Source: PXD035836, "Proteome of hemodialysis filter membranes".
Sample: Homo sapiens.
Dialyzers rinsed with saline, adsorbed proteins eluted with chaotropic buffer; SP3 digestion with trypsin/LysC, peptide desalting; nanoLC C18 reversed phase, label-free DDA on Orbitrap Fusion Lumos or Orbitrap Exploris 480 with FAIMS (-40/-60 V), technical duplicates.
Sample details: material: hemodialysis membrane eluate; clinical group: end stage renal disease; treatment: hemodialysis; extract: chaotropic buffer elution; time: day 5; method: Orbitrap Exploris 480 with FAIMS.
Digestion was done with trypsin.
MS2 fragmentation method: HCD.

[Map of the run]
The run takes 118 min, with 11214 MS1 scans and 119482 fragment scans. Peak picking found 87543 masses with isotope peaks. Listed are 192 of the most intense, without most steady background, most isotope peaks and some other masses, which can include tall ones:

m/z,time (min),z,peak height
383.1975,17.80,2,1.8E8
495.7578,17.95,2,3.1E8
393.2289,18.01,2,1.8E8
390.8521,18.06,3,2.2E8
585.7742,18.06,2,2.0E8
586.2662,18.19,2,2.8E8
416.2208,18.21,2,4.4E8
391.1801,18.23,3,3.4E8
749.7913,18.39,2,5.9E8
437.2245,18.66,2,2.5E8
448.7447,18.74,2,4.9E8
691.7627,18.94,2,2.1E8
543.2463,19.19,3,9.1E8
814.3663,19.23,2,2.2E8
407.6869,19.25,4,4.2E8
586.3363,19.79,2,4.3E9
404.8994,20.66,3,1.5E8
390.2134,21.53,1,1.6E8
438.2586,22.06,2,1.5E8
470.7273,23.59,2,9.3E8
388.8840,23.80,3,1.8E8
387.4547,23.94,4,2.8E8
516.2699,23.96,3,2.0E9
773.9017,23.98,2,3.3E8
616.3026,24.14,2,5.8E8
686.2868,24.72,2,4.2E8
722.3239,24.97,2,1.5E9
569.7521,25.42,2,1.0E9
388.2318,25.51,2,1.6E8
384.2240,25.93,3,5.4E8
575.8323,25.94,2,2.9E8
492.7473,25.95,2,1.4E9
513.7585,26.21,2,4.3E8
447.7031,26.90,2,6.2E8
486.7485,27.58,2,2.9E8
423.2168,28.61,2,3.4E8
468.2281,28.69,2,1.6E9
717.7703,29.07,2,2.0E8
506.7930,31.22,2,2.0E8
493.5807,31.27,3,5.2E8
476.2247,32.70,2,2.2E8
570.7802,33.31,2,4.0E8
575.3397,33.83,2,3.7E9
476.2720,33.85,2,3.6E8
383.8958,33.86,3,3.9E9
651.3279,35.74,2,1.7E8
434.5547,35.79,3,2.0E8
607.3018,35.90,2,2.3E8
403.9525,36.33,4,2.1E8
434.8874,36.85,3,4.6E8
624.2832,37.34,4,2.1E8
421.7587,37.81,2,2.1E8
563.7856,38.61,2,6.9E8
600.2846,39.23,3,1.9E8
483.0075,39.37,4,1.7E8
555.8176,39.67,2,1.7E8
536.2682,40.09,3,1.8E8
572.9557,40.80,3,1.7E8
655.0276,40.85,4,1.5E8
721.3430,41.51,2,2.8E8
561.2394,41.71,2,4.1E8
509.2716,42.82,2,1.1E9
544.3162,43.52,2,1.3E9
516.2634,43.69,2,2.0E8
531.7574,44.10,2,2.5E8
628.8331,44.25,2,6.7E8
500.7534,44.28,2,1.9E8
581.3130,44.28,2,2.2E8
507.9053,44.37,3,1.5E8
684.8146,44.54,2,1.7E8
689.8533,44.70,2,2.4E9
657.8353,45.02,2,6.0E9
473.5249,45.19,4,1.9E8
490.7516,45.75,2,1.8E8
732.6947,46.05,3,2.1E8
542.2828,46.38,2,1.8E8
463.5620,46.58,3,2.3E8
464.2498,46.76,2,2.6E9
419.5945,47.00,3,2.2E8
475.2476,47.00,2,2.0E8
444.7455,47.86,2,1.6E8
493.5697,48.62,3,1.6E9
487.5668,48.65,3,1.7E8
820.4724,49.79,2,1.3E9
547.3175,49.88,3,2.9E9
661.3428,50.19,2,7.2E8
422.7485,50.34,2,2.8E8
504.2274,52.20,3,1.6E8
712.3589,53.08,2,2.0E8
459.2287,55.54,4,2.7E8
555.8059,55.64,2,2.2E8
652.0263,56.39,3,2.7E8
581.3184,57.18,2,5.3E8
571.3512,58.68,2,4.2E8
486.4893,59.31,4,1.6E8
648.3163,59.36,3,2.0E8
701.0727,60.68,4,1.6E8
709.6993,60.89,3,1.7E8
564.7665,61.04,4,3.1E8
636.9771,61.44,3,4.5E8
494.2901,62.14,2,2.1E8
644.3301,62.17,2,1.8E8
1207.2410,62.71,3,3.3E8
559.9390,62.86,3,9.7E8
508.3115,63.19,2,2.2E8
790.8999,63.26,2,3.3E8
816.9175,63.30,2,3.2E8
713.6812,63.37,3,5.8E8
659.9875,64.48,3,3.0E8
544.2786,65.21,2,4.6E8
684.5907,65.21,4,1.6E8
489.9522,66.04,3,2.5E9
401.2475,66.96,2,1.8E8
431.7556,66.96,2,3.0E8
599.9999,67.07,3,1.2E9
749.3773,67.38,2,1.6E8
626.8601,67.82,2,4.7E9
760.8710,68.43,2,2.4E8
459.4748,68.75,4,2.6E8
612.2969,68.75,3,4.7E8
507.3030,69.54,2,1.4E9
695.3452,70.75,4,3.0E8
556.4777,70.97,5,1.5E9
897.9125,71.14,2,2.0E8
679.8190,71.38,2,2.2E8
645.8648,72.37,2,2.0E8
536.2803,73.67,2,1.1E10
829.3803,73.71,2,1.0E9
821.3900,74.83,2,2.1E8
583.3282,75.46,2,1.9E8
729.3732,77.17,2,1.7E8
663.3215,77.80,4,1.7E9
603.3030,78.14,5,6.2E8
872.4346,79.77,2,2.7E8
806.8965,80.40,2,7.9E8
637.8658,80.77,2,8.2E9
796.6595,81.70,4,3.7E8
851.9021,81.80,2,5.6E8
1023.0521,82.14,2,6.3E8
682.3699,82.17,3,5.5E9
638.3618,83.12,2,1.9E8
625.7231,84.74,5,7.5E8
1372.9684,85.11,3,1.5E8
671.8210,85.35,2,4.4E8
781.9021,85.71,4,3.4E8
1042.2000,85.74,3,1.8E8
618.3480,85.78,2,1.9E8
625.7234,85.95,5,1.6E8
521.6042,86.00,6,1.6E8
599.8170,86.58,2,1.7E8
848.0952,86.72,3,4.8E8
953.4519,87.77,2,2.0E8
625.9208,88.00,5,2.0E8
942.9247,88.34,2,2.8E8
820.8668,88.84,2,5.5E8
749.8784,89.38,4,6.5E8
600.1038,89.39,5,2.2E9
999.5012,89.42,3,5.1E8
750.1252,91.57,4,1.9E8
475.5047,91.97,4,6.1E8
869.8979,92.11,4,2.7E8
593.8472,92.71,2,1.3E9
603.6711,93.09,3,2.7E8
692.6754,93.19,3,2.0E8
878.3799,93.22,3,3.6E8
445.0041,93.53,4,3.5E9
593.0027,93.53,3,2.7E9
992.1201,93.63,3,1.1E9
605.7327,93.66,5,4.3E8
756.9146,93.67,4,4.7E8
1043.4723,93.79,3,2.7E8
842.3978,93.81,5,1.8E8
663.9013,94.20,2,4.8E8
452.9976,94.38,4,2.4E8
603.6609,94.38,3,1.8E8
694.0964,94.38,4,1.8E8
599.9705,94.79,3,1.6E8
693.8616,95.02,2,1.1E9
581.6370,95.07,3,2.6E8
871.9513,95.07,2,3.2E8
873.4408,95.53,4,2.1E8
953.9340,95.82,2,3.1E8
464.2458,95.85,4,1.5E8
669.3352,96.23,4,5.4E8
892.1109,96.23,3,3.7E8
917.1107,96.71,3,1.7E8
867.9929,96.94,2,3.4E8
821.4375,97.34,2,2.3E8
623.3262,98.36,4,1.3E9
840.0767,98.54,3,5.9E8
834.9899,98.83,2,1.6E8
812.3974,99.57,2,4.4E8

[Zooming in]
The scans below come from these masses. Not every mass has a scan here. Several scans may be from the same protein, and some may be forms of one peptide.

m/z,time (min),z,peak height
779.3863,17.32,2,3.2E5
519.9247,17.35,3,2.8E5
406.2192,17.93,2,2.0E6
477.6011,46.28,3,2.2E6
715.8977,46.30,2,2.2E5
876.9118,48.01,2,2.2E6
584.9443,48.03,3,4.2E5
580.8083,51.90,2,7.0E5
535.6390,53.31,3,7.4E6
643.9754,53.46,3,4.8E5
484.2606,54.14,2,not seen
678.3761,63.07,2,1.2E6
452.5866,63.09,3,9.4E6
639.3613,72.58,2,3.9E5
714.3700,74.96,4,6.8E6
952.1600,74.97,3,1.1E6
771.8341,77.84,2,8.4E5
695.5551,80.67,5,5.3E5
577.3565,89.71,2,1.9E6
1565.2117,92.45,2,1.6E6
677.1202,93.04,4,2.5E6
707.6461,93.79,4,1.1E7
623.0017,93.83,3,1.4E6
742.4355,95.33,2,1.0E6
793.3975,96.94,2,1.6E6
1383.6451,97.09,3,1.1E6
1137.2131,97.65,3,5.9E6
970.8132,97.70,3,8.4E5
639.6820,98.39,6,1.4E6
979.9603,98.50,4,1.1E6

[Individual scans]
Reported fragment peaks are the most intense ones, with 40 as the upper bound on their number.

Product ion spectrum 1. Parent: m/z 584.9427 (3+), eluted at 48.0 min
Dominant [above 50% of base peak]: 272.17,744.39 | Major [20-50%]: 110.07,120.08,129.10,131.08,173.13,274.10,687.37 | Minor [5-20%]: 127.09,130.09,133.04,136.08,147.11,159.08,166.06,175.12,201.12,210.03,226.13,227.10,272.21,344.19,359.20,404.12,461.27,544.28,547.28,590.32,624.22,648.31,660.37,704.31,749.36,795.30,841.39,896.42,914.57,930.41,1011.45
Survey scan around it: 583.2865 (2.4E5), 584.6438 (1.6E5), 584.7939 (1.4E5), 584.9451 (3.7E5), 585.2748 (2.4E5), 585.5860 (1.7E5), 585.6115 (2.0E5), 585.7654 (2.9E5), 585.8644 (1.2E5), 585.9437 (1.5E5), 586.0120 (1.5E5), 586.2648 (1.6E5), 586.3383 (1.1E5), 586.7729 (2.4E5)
Peptide: LC(cam)QDYDTIGPEGGSLK 0.90
Ion assignments: {"y1-H2O": 129.10, "y1-NH3": 130.09, "imm(C(cam))": 133.04, "imm(Y)": 136.08, "y1": 147.11, "y7++": 344.19, "int. C(cam)QD": 404.12, "y5": 461.27, "y6": 590.32, "y7": 687.37, "y8": 744.39, "b6": 795.30}

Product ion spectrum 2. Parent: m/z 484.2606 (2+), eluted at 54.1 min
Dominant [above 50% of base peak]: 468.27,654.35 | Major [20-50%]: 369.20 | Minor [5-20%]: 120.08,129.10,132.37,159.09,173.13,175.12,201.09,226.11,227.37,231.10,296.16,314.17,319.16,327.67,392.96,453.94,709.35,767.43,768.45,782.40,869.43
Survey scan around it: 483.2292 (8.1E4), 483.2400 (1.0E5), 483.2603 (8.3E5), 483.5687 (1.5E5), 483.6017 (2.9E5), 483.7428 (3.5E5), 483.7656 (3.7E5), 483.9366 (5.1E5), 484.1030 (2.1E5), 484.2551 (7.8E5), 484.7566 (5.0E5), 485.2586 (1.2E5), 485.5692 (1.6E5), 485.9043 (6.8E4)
Peptide: (ac)-ASIWVGHR 0.99
Ion assignments: {"imm(W)": 159.09, "y1": 175.12, "b2": 201.09, "b3-H2O": 296.16, "b3": 314.17, "y5-NH3++": 319.16, "y5++": 327.67, "y3": 369.20, "y4": 468.27, "y5": 654.35, "y6": 767.43}

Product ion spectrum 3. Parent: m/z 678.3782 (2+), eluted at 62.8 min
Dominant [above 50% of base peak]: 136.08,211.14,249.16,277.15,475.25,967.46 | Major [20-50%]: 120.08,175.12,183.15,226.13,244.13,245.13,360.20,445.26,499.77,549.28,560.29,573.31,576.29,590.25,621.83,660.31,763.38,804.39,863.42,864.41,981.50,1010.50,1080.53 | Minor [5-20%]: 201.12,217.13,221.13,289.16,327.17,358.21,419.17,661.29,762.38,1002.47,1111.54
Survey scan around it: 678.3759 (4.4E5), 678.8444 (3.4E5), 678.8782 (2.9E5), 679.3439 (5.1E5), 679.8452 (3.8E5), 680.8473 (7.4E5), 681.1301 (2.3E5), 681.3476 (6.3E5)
Peptide: LPFPIIDDRNR 0.99
Ion assignments: {"imm(F)": 120.08, "y1": 175.12, "a2": 183.15, "b2": 211.14, "y2": 289.16, "b3": 358.21, "y3": 445.26, "y8++": 499.77, "y4": 560.29, "y9++": 573.31, "y10++": 621.83}

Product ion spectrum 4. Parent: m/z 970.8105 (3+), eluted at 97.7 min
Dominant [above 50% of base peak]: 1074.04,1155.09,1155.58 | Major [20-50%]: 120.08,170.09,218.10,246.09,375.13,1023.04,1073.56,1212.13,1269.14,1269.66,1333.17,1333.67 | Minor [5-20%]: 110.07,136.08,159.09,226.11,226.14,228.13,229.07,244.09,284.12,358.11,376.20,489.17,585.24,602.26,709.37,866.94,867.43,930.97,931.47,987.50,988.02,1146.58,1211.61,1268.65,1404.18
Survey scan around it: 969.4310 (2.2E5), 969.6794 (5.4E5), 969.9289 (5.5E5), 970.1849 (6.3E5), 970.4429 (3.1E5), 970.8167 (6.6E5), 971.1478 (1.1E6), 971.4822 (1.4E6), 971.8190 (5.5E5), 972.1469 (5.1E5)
Peptide: NMENLYTALQSIDRGEIVNMLEGSGR 0.90
Ion assignments: {"imm(Y)": 136.08, "a2": 218.10, "int. NL": 228.13, "b2-NH3": 229.07, "int. EN": 244.09, "b2": 246.09, "b3-NH3": 358.11, "b3": 375.13, "y4": 376.20, "b4": 489.17, "b5-NH3": 585.24, "b5": 602.26, "y13++": 709.37, "y16++": 866.94, "y16++ 13C": 867.43, "y17++": 930.97, "y17++ 13C": 931.47, "y18++": 987.50, "y19++": 1023.04, "y20++": 1073.56, "y21-NH3++": 1146.58, "y21++": 1155.09, "y21++ 13C": 1155.58, "y22++": 1211.61, "y22++ 13C": 1212.13, "y23++": 1268.65, "y24++": 1333.17, "y24++ 13C": 1333.67}

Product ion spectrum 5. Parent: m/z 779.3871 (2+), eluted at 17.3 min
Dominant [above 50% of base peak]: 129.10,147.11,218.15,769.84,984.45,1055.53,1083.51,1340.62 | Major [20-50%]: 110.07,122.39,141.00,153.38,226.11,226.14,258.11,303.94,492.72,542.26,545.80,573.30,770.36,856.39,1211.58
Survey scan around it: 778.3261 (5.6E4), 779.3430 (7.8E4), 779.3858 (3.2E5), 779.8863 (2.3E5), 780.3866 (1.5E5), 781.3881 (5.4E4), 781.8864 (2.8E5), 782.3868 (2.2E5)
Peptide: RQQGQEEQVQEAK 0.99
Ion assignments: {"y1-H2O": 129.10, "y1": 147.11, "y2": 218.15, "int. QE": 258.11, "b8++": 492.72, "b9++": 542.26, "b7": 856.39, "b8": 984.45, "a9": 1055.53, "b9": 1083.51, "b10": 1211.58, "b11": 1340.62}

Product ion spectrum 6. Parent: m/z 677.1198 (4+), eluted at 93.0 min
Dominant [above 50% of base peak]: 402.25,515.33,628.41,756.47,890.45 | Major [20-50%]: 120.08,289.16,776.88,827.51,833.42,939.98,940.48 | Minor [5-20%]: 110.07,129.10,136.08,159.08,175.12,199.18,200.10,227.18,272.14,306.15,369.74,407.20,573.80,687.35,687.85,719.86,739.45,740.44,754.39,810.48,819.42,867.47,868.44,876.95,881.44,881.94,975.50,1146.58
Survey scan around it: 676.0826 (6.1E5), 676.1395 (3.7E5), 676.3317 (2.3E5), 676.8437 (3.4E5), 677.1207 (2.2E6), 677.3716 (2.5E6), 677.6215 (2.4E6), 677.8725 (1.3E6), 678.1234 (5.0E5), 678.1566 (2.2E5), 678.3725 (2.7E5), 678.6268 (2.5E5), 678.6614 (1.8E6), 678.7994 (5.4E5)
Peptide: TGFTPLHIAAHYENLNVAQLLLNR 0.99
Ion assignments: {"imm(H)": 110.07, "imm(F)": 120.08, "imm(Y)": 136.08, "b2": 159.08, "y1": 175.12, "int. LL-CO": 199.18, "int. AQ": 200.10, "int. LL": 227.18, "y2-NH3": 272.14, "y2": 289.16, "b3": 306.15, "y3": 402.25, "b4": 407.20, "y4": 515.33, "y5": 628.41, "b13++": 719.86, "y6-NH3": 739.45, "b7": 754.39, "y6": 756.47, "b14++": 776.88, "y7-NH3": 810.48, "y7": 827.51, "b15++": 833.42, "b8": 867.47, "b16-H2O++": 881.44, "b16-NH3++": 881.94, "b16++": 890.45, "b17++": 939.98, "b17++ 13C": 940.48, "b18++": 975.50}

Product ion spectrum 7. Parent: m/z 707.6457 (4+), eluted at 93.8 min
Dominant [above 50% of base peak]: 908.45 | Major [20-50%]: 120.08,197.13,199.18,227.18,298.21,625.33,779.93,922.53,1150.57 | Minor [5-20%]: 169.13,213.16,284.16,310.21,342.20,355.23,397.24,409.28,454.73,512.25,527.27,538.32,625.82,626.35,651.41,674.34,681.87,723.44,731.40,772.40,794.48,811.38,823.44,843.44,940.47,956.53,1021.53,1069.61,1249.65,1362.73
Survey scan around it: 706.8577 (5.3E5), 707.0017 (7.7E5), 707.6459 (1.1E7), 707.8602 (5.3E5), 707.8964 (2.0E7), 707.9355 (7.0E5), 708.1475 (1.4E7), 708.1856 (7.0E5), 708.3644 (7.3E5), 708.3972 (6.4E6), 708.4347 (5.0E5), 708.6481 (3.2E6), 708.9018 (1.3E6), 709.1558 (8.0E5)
Peptide: IIALGPTGAQFLSPVIVEIPHFASHGR 0.99
Ion assignments: {"imm(F)": 120.08, "int. PV-CO": 169.13, "int. PV": 197.13, "a2": 199.18, "int. VI": 213.16, "b2": 227.18, "int. SPV": 284.16, "b3": 298.21, "int. PVI": 310.21, "int. IVE": 342.20, "int. IALG": 355.23, "int. LSPV": 397.24, "int. PVIV": 409.28, "y8++": 454.73, "y5": 527.27, "int. PVIVE": 538.32, "int. PVIVEI": 651.41, "y6": 674.34, "y12++": 681.87, "b8": 723.44, "y13++": 731.40, "y14++": 779.93, "b9": 794.48, "y15++": 823.44, "y8": 908.45, "b10": 922.53, "y9": 1021.53, "b11": 1069.61, "y10": 1150.57, "y11": 1249.65, "y12": 1362.73}

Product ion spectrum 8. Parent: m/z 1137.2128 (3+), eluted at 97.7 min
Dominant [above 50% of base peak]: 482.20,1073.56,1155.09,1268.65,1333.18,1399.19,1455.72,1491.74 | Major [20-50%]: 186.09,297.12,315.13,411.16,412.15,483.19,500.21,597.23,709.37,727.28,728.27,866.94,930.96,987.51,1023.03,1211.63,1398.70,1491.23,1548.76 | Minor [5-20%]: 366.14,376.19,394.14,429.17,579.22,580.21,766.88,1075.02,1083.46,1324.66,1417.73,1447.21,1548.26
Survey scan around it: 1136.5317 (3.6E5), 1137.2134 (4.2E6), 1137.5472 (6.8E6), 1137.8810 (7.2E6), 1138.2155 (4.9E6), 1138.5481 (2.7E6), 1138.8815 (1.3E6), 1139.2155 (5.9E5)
Compared with scan 4, the neutral mass is about 499.21 Da heavier. Recurring here: that scan's y17++, y18++, y19++, y20++, y21++, y22++, y23++ and y24++.
Peptide: EGQNANMENLYTALQSIDRGEIVNMLEGSGR 0.99
Ion assignments: {"int. GQ": 186.09, "b3-H2O": 297.12, "b3": 315.13, "y4": 376.19, "b4-H2O": 411.16, "b4-NH3": 412.15, "b4": 429.17, "b5-H2O": 482.20, "b5-NH3": 483.19, "b5": 500.21, "b6-NH3": 597.23, "y13++": 709.37, "b7-H2O": 727.28, "b7-NH3": 728.27, "y14++": 766.88, "y16++": 866.94, "y17++": 930.96, "y18++": 987.51, "y19++": 1023.03, "y20++": 1073.56, "b19++": 1075.02, "b10-H2O": 1083.46, "y21++": 1155.09, "y22++": 1211.63, "y23++": 1268.65, "y24-NH3++": 1324.66, "y24++": 1333.18, "y25++": 1398.70, "y25++ 13C": 1399.19, "y13": 1417.73, "y26-NH3++": 1447.21, "y26++": 1455.72, "y27++": 1491.23, "y27++ 13C": 1491.74, "y28++": 1548.26, "y28++ 13C": 1548.76}

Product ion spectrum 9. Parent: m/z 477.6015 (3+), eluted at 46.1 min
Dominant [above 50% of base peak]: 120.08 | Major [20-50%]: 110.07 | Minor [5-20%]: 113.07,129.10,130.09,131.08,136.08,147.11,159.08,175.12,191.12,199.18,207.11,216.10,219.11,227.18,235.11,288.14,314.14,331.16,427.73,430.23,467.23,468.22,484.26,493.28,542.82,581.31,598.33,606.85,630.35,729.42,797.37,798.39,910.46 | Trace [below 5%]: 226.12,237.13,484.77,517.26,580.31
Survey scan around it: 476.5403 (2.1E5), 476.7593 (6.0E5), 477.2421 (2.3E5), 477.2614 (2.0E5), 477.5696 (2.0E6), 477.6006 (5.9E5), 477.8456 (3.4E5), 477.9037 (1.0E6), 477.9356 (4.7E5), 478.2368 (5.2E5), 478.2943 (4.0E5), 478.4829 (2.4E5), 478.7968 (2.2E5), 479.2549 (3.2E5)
Peptide: AFQVQQAVDLRR 0.90
Ion assignments: {"imm(F)": 120.08, "y1": 175.12, "a2": 191.12, "b2": 219.11, "y8-NH3++": 484.77, "y8++": 493.28, "y9++": 542.82, "y10-NH3++": 598.33, "y10++": 606.85}

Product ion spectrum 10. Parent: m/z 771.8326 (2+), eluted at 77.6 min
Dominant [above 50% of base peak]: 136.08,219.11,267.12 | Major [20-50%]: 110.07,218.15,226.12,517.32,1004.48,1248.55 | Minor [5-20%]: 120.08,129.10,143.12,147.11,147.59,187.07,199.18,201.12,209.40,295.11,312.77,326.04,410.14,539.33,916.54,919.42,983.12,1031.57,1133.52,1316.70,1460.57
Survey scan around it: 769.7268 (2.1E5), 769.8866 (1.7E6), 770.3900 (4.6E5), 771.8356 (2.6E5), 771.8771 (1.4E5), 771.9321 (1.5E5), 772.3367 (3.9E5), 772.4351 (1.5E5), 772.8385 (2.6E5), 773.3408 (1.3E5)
Peptide: YMDEDGEWWIAK 0.99
Ion assignments: {"y1-H2O": 129.10, "imm(Y)": 136.08, "y1": 147.11, "int. GE": 187.07, "y2-NH3": 201.12, "y2": 218.15, "a2": 267.12, "b2": 295.11, "b3": 410.14, "y4": 517.32, "y8": 1004.48, "y9": 1133.52, "y10": 1248.55}

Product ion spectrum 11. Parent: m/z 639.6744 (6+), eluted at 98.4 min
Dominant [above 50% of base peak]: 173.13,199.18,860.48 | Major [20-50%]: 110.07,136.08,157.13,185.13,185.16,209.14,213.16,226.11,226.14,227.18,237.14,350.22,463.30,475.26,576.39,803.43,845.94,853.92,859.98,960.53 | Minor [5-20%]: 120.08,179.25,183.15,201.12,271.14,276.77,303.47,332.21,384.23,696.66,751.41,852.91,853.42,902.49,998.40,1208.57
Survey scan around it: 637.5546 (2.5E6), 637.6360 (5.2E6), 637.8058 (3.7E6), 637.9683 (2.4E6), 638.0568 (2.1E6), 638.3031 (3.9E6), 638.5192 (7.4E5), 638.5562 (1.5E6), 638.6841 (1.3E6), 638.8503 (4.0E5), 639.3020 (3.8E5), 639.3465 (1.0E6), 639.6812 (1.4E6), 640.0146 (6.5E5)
Peptide: HVIILMTDGLHNMGGDPITVIDEIRDLLYIGKDR 0.90
Ion assignments: {"imm(H)": 110.07, "imm(Y)": 136.08, "a2": 209.14, "b2": 237.14, "b3-H2O": 332.21, "b3": 350.22, "b4": 463.30, "y4": 475.26, "b5": 576.39, "y6": 751.41, "y13++": 803.43, "b16++": 852.91, "y14++": 859.98, "y14++ 13C": 860.48}

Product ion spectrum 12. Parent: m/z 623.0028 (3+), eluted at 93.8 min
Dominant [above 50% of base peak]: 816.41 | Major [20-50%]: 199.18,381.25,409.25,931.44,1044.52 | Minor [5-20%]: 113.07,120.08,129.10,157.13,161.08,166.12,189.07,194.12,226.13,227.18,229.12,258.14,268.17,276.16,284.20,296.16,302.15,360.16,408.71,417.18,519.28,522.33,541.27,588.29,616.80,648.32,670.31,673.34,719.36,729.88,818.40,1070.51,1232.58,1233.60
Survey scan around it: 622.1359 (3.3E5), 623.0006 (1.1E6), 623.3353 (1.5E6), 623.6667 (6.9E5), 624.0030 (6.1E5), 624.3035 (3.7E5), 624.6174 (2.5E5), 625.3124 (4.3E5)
Peptide: (pyro)-ELAILLGMLDPAEKDEK 0.75
Ion assignments: {"y1-H2O": 129.10, "int. GM-CO": 161.08, "int. GM": 189.07, "int. IL-CO": 199.18, "int. IL": 227.18, "int. LD": 229.12, "y2-H2O": 258.14, "a3": 268.17, "y2": 276.16, "int. LLG": 284.20, "b3": 296.16, "int. LGM": 302.15, "int. MLD": 360.16, "a4": 381.25, "y7++": 408.71, "b4": 409.25, "int. GMLD": 417.18, "y4": 519.28, "b5": 522.33, "int. PAEKD": 541.27, "y10++": 588.29, "y11++": 616.80, "y5": 648.32, "int. PAEKDE": 670.31, "y12++": 673.34, "y6": 719.36, "y13++": 729.88, "y7": 816.41, "y8": 931.44, "y9": 1044.52, "y11": 1232.58}

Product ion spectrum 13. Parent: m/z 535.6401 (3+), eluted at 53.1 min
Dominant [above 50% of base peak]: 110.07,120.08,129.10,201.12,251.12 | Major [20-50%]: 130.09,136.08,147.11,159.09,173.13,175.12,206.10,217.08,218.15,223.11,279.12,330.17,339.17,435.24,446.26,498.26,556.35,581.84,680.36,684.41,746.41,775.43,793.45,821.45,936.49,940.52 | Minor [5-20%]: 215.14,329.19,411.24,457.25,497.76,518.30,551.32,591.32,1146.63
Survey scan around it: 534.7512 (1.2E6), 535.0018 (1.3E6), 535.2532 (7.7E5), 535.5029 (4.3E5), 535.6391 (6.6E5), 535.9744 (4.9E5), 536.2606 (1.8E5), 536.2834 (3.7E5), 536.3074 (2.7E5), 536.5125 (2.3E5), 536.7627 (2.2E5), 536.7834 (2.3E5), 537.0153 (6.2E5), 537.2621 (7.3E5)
Peptide: ISEILLDHGAPIQAK 0.99
Ion assignments: {"imm(H)": 110.07, "y1-H2O": 129.10, "y1-NH3": 130.09, "y1": 147.11, "a2": 173.13, "b2": 201.12, "y2": 218.15, "b3": 330.17, "y8++": 411.24, "y5": 556.35, "y11++": 581.84, "y7": 684.41, "y14++": 746.41, "y8": 821.45, "y9": 936.49, "b11": 1146.63}

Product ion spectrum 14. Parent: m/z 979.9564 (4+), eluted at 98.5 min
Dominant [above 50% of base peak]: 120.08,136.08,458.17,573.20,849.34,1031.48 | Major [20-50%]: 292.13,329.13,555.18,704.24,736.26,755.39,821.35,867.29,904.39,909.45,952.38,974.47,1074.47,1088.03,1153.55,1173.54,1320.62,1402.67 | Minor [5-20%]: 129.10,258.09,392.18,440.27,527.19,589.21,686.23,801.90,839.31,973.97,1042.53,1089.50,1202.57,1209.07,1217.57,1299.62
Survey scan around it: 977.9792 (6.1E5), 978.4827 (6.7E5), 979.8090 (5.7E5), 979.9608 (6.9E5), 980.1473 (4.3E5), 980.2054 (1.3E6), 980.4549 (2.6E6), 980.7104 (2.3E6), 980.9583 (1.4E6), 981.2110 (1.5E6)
Peptide: VKDMENLEDVFYQMIDESQSLSLC(cam)GMVWEHRK 0.90
Ion assignments: {"imm(F)": 120.08, "y1-H2O": 129.10, "imm(Y)": 136.08, "int. YQ": 292.13, "y3": 440.27, "y5": 755.39, "y13++": 801.90, "y15++": 909.45, "y16++": 973.97, "y16++ 13C": 974.47, "y17++": 1031.48, "y8": 1042.53, "b9": 1074.47, "y18++": 1088.03, "y19++": 1153.55, "b10": 1173.54, "y9": 1202.57, "y20-NH3++": 1209.07, "y20++": 1217.57, "b11": 1320.62, "y11": 1402.67}

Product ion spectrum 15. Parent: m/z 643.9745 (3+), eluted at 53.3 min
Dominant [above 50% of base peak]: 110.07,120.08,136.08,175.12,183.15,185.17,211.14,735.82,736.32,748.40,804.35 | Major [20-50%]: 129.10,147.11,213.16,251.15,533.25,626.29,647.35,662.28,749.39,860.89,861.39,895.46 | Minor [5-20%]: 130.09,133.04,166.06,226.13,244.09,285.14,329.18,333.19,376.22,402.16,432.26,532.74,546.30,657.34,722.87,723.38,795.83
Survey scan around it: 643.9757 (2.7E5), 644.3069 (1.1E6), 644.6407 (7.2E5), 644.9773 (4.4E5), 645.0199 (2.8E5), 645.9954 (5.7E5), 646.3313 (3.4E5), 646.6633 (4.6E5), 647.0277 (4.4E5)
Peptide: LVYANEC(cam)ANFTTNVSAR 0.99
Ion assignments: {"imm(F)": 120.08, "imm(C(cam))": 133.04, "imm(Y)": 136.08, "y1": 175.12, "a2": 185.17, "b2": 213.16, "y3": 333.19, "b3": 376.22, "y4": 432.26, "y5": 546.30, "y6": 647.35, "y7": 748.40, "y8": 895.46}

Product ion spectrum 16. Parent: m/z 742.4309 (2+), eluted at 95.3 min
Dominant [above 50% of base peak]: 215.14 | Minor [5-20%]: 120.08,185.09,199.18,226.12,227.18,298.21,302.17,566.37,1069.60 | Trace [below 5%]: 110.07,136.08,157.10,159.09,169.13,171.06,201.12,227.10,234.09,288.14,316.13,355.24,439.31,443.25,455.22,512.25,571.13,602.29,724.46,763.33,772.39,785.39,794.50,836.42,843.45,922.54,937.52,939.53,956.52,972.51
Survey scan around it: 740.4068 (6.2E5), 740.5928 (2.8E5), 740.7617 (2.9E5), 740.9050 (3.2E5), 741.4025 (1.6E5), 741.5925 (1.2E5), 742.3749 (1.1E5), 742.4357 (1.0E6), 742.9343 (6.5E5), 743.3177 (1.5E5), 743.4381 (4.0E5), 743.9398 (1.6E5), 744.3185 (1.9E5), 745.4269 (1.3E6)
Compared with scan 7, the neutral mass is about 1343.71 Da lighter. Shared peaks include that scan's b2, b3, b10 and b11.
Peptide: IIALGPTGAQFLSPV 0.85
Ion assignments: {"imm(F)": 120.08, "int. SP-CO": 157.10, "int. SP": 185.09, "a2": 199.18, "int. LS": 201.12, "y2": 215.14, "b2": 227.18, "b3": 298.21, "y3": 302.17, "int. IALG": 355.24, "int. PTGAQ": 455.22, "int. PTGAQF": 602.29, "b10": 922.54, "b11": 1069.60}

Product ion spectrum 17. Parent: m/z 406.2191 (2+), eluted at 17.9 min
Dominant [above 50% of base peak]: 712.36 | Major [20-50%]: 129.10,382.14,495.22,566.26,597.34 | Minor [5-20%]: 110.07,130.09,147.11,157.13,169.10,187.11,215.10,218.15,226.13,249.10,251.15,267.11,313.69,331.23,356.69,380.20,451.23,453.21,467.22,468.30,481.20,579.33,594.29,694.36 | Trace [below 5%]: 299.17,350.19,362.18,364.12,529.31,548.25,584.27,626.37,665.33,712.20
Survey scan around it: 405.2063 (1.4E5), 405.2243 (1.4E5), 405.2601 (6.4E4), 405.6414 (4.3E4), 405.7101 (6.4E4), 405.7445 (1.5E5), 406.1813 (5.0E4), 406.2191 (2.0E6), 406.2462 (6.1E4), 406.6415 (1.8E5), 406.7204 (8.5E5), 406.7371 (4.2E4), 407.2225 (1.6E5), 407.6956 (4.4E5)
Peptide: VDEHLAK 0.99
Ion assignments: {"imm(H)": 110.07, "y1-H2O": 129.10, "y1-NH3": 130.09, "y1": 147.11, "a2": 187.11, "b2": 215.10, "y2": 218.15, "int. EH-H2O": 249.10, "int. HL": 251.15, "int. EH": 267.11, "y5++": 299.17, "y3": 331.23, "y6++": 356.69, "int. DEH-H2O": 364.12, "int. EHL": 380.20, "int. DEH": 382.14, "int. EHLA": 451.23, "a4": 453.21, "y4": 468.30, "b4": 481.20, "int. DEHL": 495.22, "y5-H2O": 579.33, "b5": 594.29, "y5": 597.34, "b6": 665.33, "y6-H2O": 694.36, "y6": 712.36}

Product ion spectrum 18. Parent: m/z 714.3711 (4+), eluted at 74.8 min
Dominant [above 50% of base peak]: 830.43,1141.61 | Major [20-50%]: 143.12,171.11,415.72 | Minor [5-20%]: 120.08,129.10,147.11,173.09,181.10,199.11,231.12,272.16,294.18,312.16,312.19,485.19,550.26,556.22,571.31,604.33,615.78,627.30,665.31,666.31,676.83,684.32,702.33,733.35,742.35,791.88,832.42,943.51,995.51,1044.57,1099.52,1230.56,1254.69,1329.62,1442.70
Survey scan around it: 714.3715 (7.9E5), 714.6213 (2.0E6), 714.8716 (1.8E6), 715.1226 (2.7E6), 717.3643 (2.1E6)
Peptide: VATPVDWKDGDSVMVLPTIPEEEAKK 0.90
Ion assignments: {"y1-H2O": 129.10, "a2": 143.12, "y1": 147.11, "b2": 171.11, "int. AT": 173.09, "int. TP-H2O": 181.10, "int. TP": 199.11, "int. VM": 231.12, "b3": 272.16, "int. LPT-H2O": 294.18, "int. PVD": 312.16, "int. LPT": 312.19, "y7++": 415.72, "int. PEEE": 485.19, "int. PEEEA": 556.22, "y10++": 571.31, "y5": 604.33, "b12-H2O++": 627.30, "b13-H2O++": 676.83, "int. PEEEAK": 684.32, "b14-H2O++": 742.35, "b15-H2O++": 791.88, "y7": 830.43, "y8": 943.51, "y10": 1141.61, "y11": 1254.69}

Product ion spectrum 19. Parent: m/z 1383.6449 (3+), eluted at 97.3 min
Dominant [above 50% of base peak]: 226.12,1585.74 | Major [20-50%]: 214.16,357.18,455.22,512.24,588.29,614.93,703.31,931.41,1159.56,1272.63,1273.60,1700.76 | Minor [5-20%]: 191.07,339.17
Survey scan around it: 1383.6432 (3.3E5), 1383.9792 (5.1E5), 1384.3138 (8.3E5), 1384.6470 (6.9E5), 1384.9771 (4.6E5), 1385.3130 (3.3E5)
Peptide: QIDLSSADAAQEHEEVTVEGPLEDPSELEVDIDYFMK 0.60
Ion assignments: {"a2": 214.16, "b3-H2O": 339.17, "b3": 357.18, "y4": 588.29, "y5": 703.31, "y7": 931.41, "y9": 1159.56, "y10": 1272.63, "b24-H2O++": 1273.60, "y13": 1585.74, "y14": 1700.76}

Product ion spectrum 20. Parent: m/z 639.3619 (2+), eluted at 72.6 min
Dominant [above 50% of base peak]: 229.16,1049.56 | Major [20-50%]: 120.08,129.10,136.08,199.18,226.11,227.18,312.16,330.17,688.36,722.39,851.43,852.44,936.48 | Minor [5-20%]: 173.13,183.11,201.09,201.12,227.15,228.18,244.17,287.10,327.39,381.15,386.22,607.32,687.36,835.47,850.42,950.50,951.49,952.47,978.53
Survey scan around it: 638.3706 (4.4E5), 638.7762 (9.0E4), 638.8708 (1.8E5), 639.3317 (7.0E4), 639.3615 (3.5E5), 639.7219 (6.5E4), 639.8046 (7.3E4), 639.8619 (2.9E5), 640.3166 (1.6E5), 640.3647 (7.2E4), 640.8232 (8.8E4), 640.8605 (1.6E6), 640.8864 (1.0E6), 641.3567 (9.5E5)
Compared with scan 13, the neutral mass is about 327.19 Da lighter. Shared peaks include scan 13's b2 and b3. Moved by the same mass: scan 13's y5 to 229.16 (y2 here).
Peptide: ISEILLDHGAPI 0.99
Ion assignments: {"a2": 173.13, "b2-H2O": 183.11, "b2": 201.12, "y2": 229.16, "b3-H2O": 312.16, "b3": 330.17, "int. DHGA": 381.15, "y7": 722.39, "y8": 835.47, "b9": 978.53, "b10": 1049.56}

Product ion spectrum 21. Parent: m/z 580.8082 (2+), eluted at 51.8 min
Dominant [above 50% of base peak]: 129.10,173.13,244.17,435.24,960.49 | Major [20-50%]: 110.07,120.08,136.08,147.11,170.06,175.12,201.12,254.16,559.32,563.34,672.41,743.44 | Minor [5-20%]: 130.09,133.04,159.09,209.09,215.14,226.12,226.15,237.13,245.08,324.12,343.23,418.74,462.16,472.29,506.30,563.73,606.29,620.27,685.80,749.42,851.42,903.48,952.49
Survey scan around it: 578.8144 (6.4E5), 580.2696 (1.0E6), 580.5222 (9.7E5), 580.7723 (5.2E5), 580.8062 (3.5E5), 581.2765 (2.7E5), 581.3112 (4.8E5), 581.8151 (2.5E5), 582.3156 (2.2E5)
Peptide: SLGC(cam)ALSSPLR 0.99
Ion assignments: {"imm(C(cam))": 133.04, "a2": 173.13, "y1": 175.12, "b2": 201.12, "y4": 472.29, "y5": 559.32, "y6": 672.41, "y7": 743.44, "y8": 903.48, "y9": 960.49}

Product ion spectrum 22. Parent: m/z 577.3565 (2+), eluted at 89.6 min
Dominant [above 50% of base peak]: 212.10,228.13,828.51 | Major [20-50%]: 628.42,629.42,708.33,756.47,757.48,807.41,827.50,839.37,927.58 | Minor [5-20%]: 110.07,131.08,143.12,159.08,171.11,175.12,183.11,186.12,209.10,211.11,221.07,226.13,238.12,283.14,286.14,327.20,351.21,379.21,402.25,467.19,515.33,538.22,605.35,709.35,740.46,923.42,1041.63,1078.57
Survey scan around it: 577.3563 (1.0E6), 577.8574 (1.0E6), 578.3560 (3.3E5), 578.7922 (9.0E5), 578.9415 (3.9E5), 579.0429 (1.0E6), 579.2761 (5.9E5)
Relative to scan 6, this peptide measures about 1551.75 Da lighter. The peaks in common include that scan's y1, y3, y4, y5, y6 and y7.
Peptide: LNVAQLLLNR 0.99
Ion assignments: {"y1": 175.12, "b2-NH3": 211.11, "b2": 228.13, "b3": 327.20, "y3": 402.25, "y4": 515.33, "y5": 628.42, "y6": 756.47, "y7": 827.50}

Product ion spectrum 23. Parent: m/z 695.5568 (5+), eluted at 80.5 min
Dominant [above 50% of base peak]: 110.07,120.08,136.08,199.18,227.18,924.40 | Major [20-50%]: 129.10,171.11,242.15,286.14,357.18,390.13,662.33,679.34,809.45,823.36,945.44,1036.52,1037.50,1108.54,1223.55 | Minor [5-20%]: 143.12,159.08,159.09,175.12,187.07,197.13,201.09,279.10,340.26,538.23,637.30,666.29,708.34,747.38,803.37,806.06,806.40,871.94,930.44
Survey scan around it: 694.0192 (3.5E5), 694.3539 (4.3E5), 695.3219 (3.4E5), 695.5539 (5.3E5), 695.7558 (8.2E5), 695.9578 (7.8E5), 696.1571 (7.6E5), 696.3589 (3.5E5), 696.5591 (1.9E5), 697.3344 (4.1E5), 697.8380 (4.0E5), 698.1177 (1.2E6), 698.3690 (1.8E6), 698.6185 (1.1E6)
Peptide: LLLQYDAEIDDITLDHLTPLHVAAHC(cam)GHHR 0.60
Ion assignments: {"imm(H)": 110.07, "imm(Y)": 136.08, "y1": 175.12, "a2": 199.18, "b2": 227.18, "int. VAA": 242.15, "b3": 340.26, "y5": 666.29, "y15++": 871.94, "y8": 945.44, "y18++": 1036.52}

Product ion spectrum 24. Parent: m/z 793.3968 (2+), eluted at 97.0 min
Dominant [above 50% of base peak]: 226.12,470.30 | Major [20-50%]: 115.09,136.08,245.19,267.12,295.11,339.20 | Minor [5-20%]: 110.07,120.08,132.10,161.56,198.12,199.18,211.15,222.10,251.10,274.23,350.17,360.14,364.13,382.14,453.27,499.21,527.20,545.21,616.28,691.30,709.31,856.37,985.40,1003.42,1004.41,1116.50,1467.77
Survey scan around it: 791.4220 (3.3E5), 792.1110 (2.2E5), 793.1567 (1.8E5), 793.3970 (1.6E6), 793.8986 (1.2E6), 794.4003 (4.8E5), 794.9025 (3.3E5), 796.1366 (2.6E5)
Peptide: MYSYVTEELPQLI 0.99
Ion assignments: {"y1": 132.10, "imm(Y)": 136.08, "int. PQ-CO": 198.12, "int. LP": 211.15, "int. PQ": 226.12, "y2": 245.19, "int. YS": 251.10, "a2": 267.12, "b2": 295.11, "int. LPQ": 339.20, "int. SYV": 350.17, "int. TEE": 360.14, "b3-H2O": 364.13, "b3": 382.14, "y4-NH3": 453.27, "y4": 470.30, "b4-H2O": 527.20, "b4": 545.21, "b7-H2O": 856.37, "b8-H2O": 985.40, "b8": 1003.42, "b9": 1116.50}

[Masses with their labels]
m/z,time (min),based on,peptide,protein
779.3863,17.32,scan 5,RQQGQEEQVQEAK,ANK1
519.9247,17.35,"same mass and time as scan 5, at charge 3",RQQGQEEQVQEAK,ANK1
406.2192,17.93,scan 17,VDEHLAK,ANXA3
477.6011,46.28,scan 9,AFQVQQAVDLRR,BMP1
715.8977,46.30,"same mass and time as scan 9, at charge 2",AFQVQQAVDLRR,BMP1
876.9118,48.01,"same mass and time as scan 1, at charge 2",LC(cam)QDYDTIGPEGGSLK,ANK1
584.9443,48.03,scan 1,LC(cam)QDYDTIGPEGGSLK,ANK1
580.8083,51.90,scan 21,SLGC(cam)ALSSPLR,ANK1
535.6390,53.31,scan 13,ISEILLDHGAPIQAK,ANK1
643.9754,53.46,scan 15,LVYANEC(cam)ANFTTNVSAR,ANK1
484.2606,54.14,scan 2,(ac)-ASIWVGHR,ANXA3
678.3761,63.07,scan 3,LPFPIIDDRNR,PRDX6
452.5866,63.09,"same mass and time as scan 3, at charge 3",LPFPIIDDRNR,PRDX6
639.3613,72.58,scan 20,ISEILLDHGAPI,ANK1
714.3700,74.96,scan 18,VATPVDWKDGDSVMVLPTIPEEEAKK,PRDX6
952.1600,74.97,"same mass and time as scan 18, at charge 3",VATPVDWKDGDSVMVLPTIPEEEAKK,PRDX6
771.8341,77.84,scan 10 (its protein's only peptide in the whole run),YMDEDGEWWIAK,CRISPLD1 (rests on one peptide)
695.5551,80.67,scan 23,LLLQYDAEIDDITLDHLTPLHVAAHC(cam)GHHR (uncertain),"ANK1, if the peptide is right"
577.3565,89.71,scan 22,LNVAQLLLNR,ANK1
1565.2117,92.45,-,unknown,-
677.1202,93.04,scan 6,TGFTPLHIAAHYENLNVAQLLLNR,ANK1
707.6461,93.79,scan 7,IIALGPTGAQFLSPVIVEIPHFASHGR,ANK1
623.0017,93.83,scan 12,(pyro)-ELAILLGMLDPAEKDEK (uncertain),"PRDX6, if the peptide is right"
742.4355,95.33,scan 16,IIALGPTGAQFLSPV,ANK1
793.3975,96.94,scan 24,MYSYVTEELPQLI,ESD
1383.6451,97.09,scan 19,QIDLSSADAAQEHEEVTVEGPLEDPSELEVDIDYFMK (uncertain),"ANK1, if the peptide is right"
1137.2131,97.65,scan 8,EGQNANMENLYTALQSIDRGEIVNMLEGSGR,ANK1
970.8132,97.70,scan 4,NMENLYTALQSIDRGEIVNMLEGSGR,ANK1
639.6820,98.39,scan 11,HVIILMTDGLHNMGGDPITVIDEIRDLLYIGKDR,CFB
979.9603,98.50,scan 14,VKDMENLEDVFYQMIDESQSLSLC(cam)GMVWEHRK,CFB

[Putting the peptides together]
- Scans 1, 4, 5, 6, 7, 8, 13, 15, 16, 20, 21 and 22: 12 peptides of Ankyrin-1 (ANK1, P16157). These scans cover residues 205-228, 287-301, 975-1001, 1069-1084, 1194-1210, 1458-1488, 1526-1536 and 1778-1790 of its 1881 residues. Scans 19 and 23 may belong here too.
- Scans 2 and 17: 2 peptides of Annexin A3 (ANXA3, P12429). These scans cover residues 2-9 and 170-176 of its 323 residues.
- Scans 3 and 18: 2 peptides of Peroxiredoxin-6 (PRDX6, P30041). These scans cover residues 98-108 and 175-200 of its 224 residues. Scan 12 may belong here too.
- Scans 11 and 14: 2 peptides of Complement factor B (CFB, P00751). These scans cover residues 382-415 and 455-486 of its 764 residues.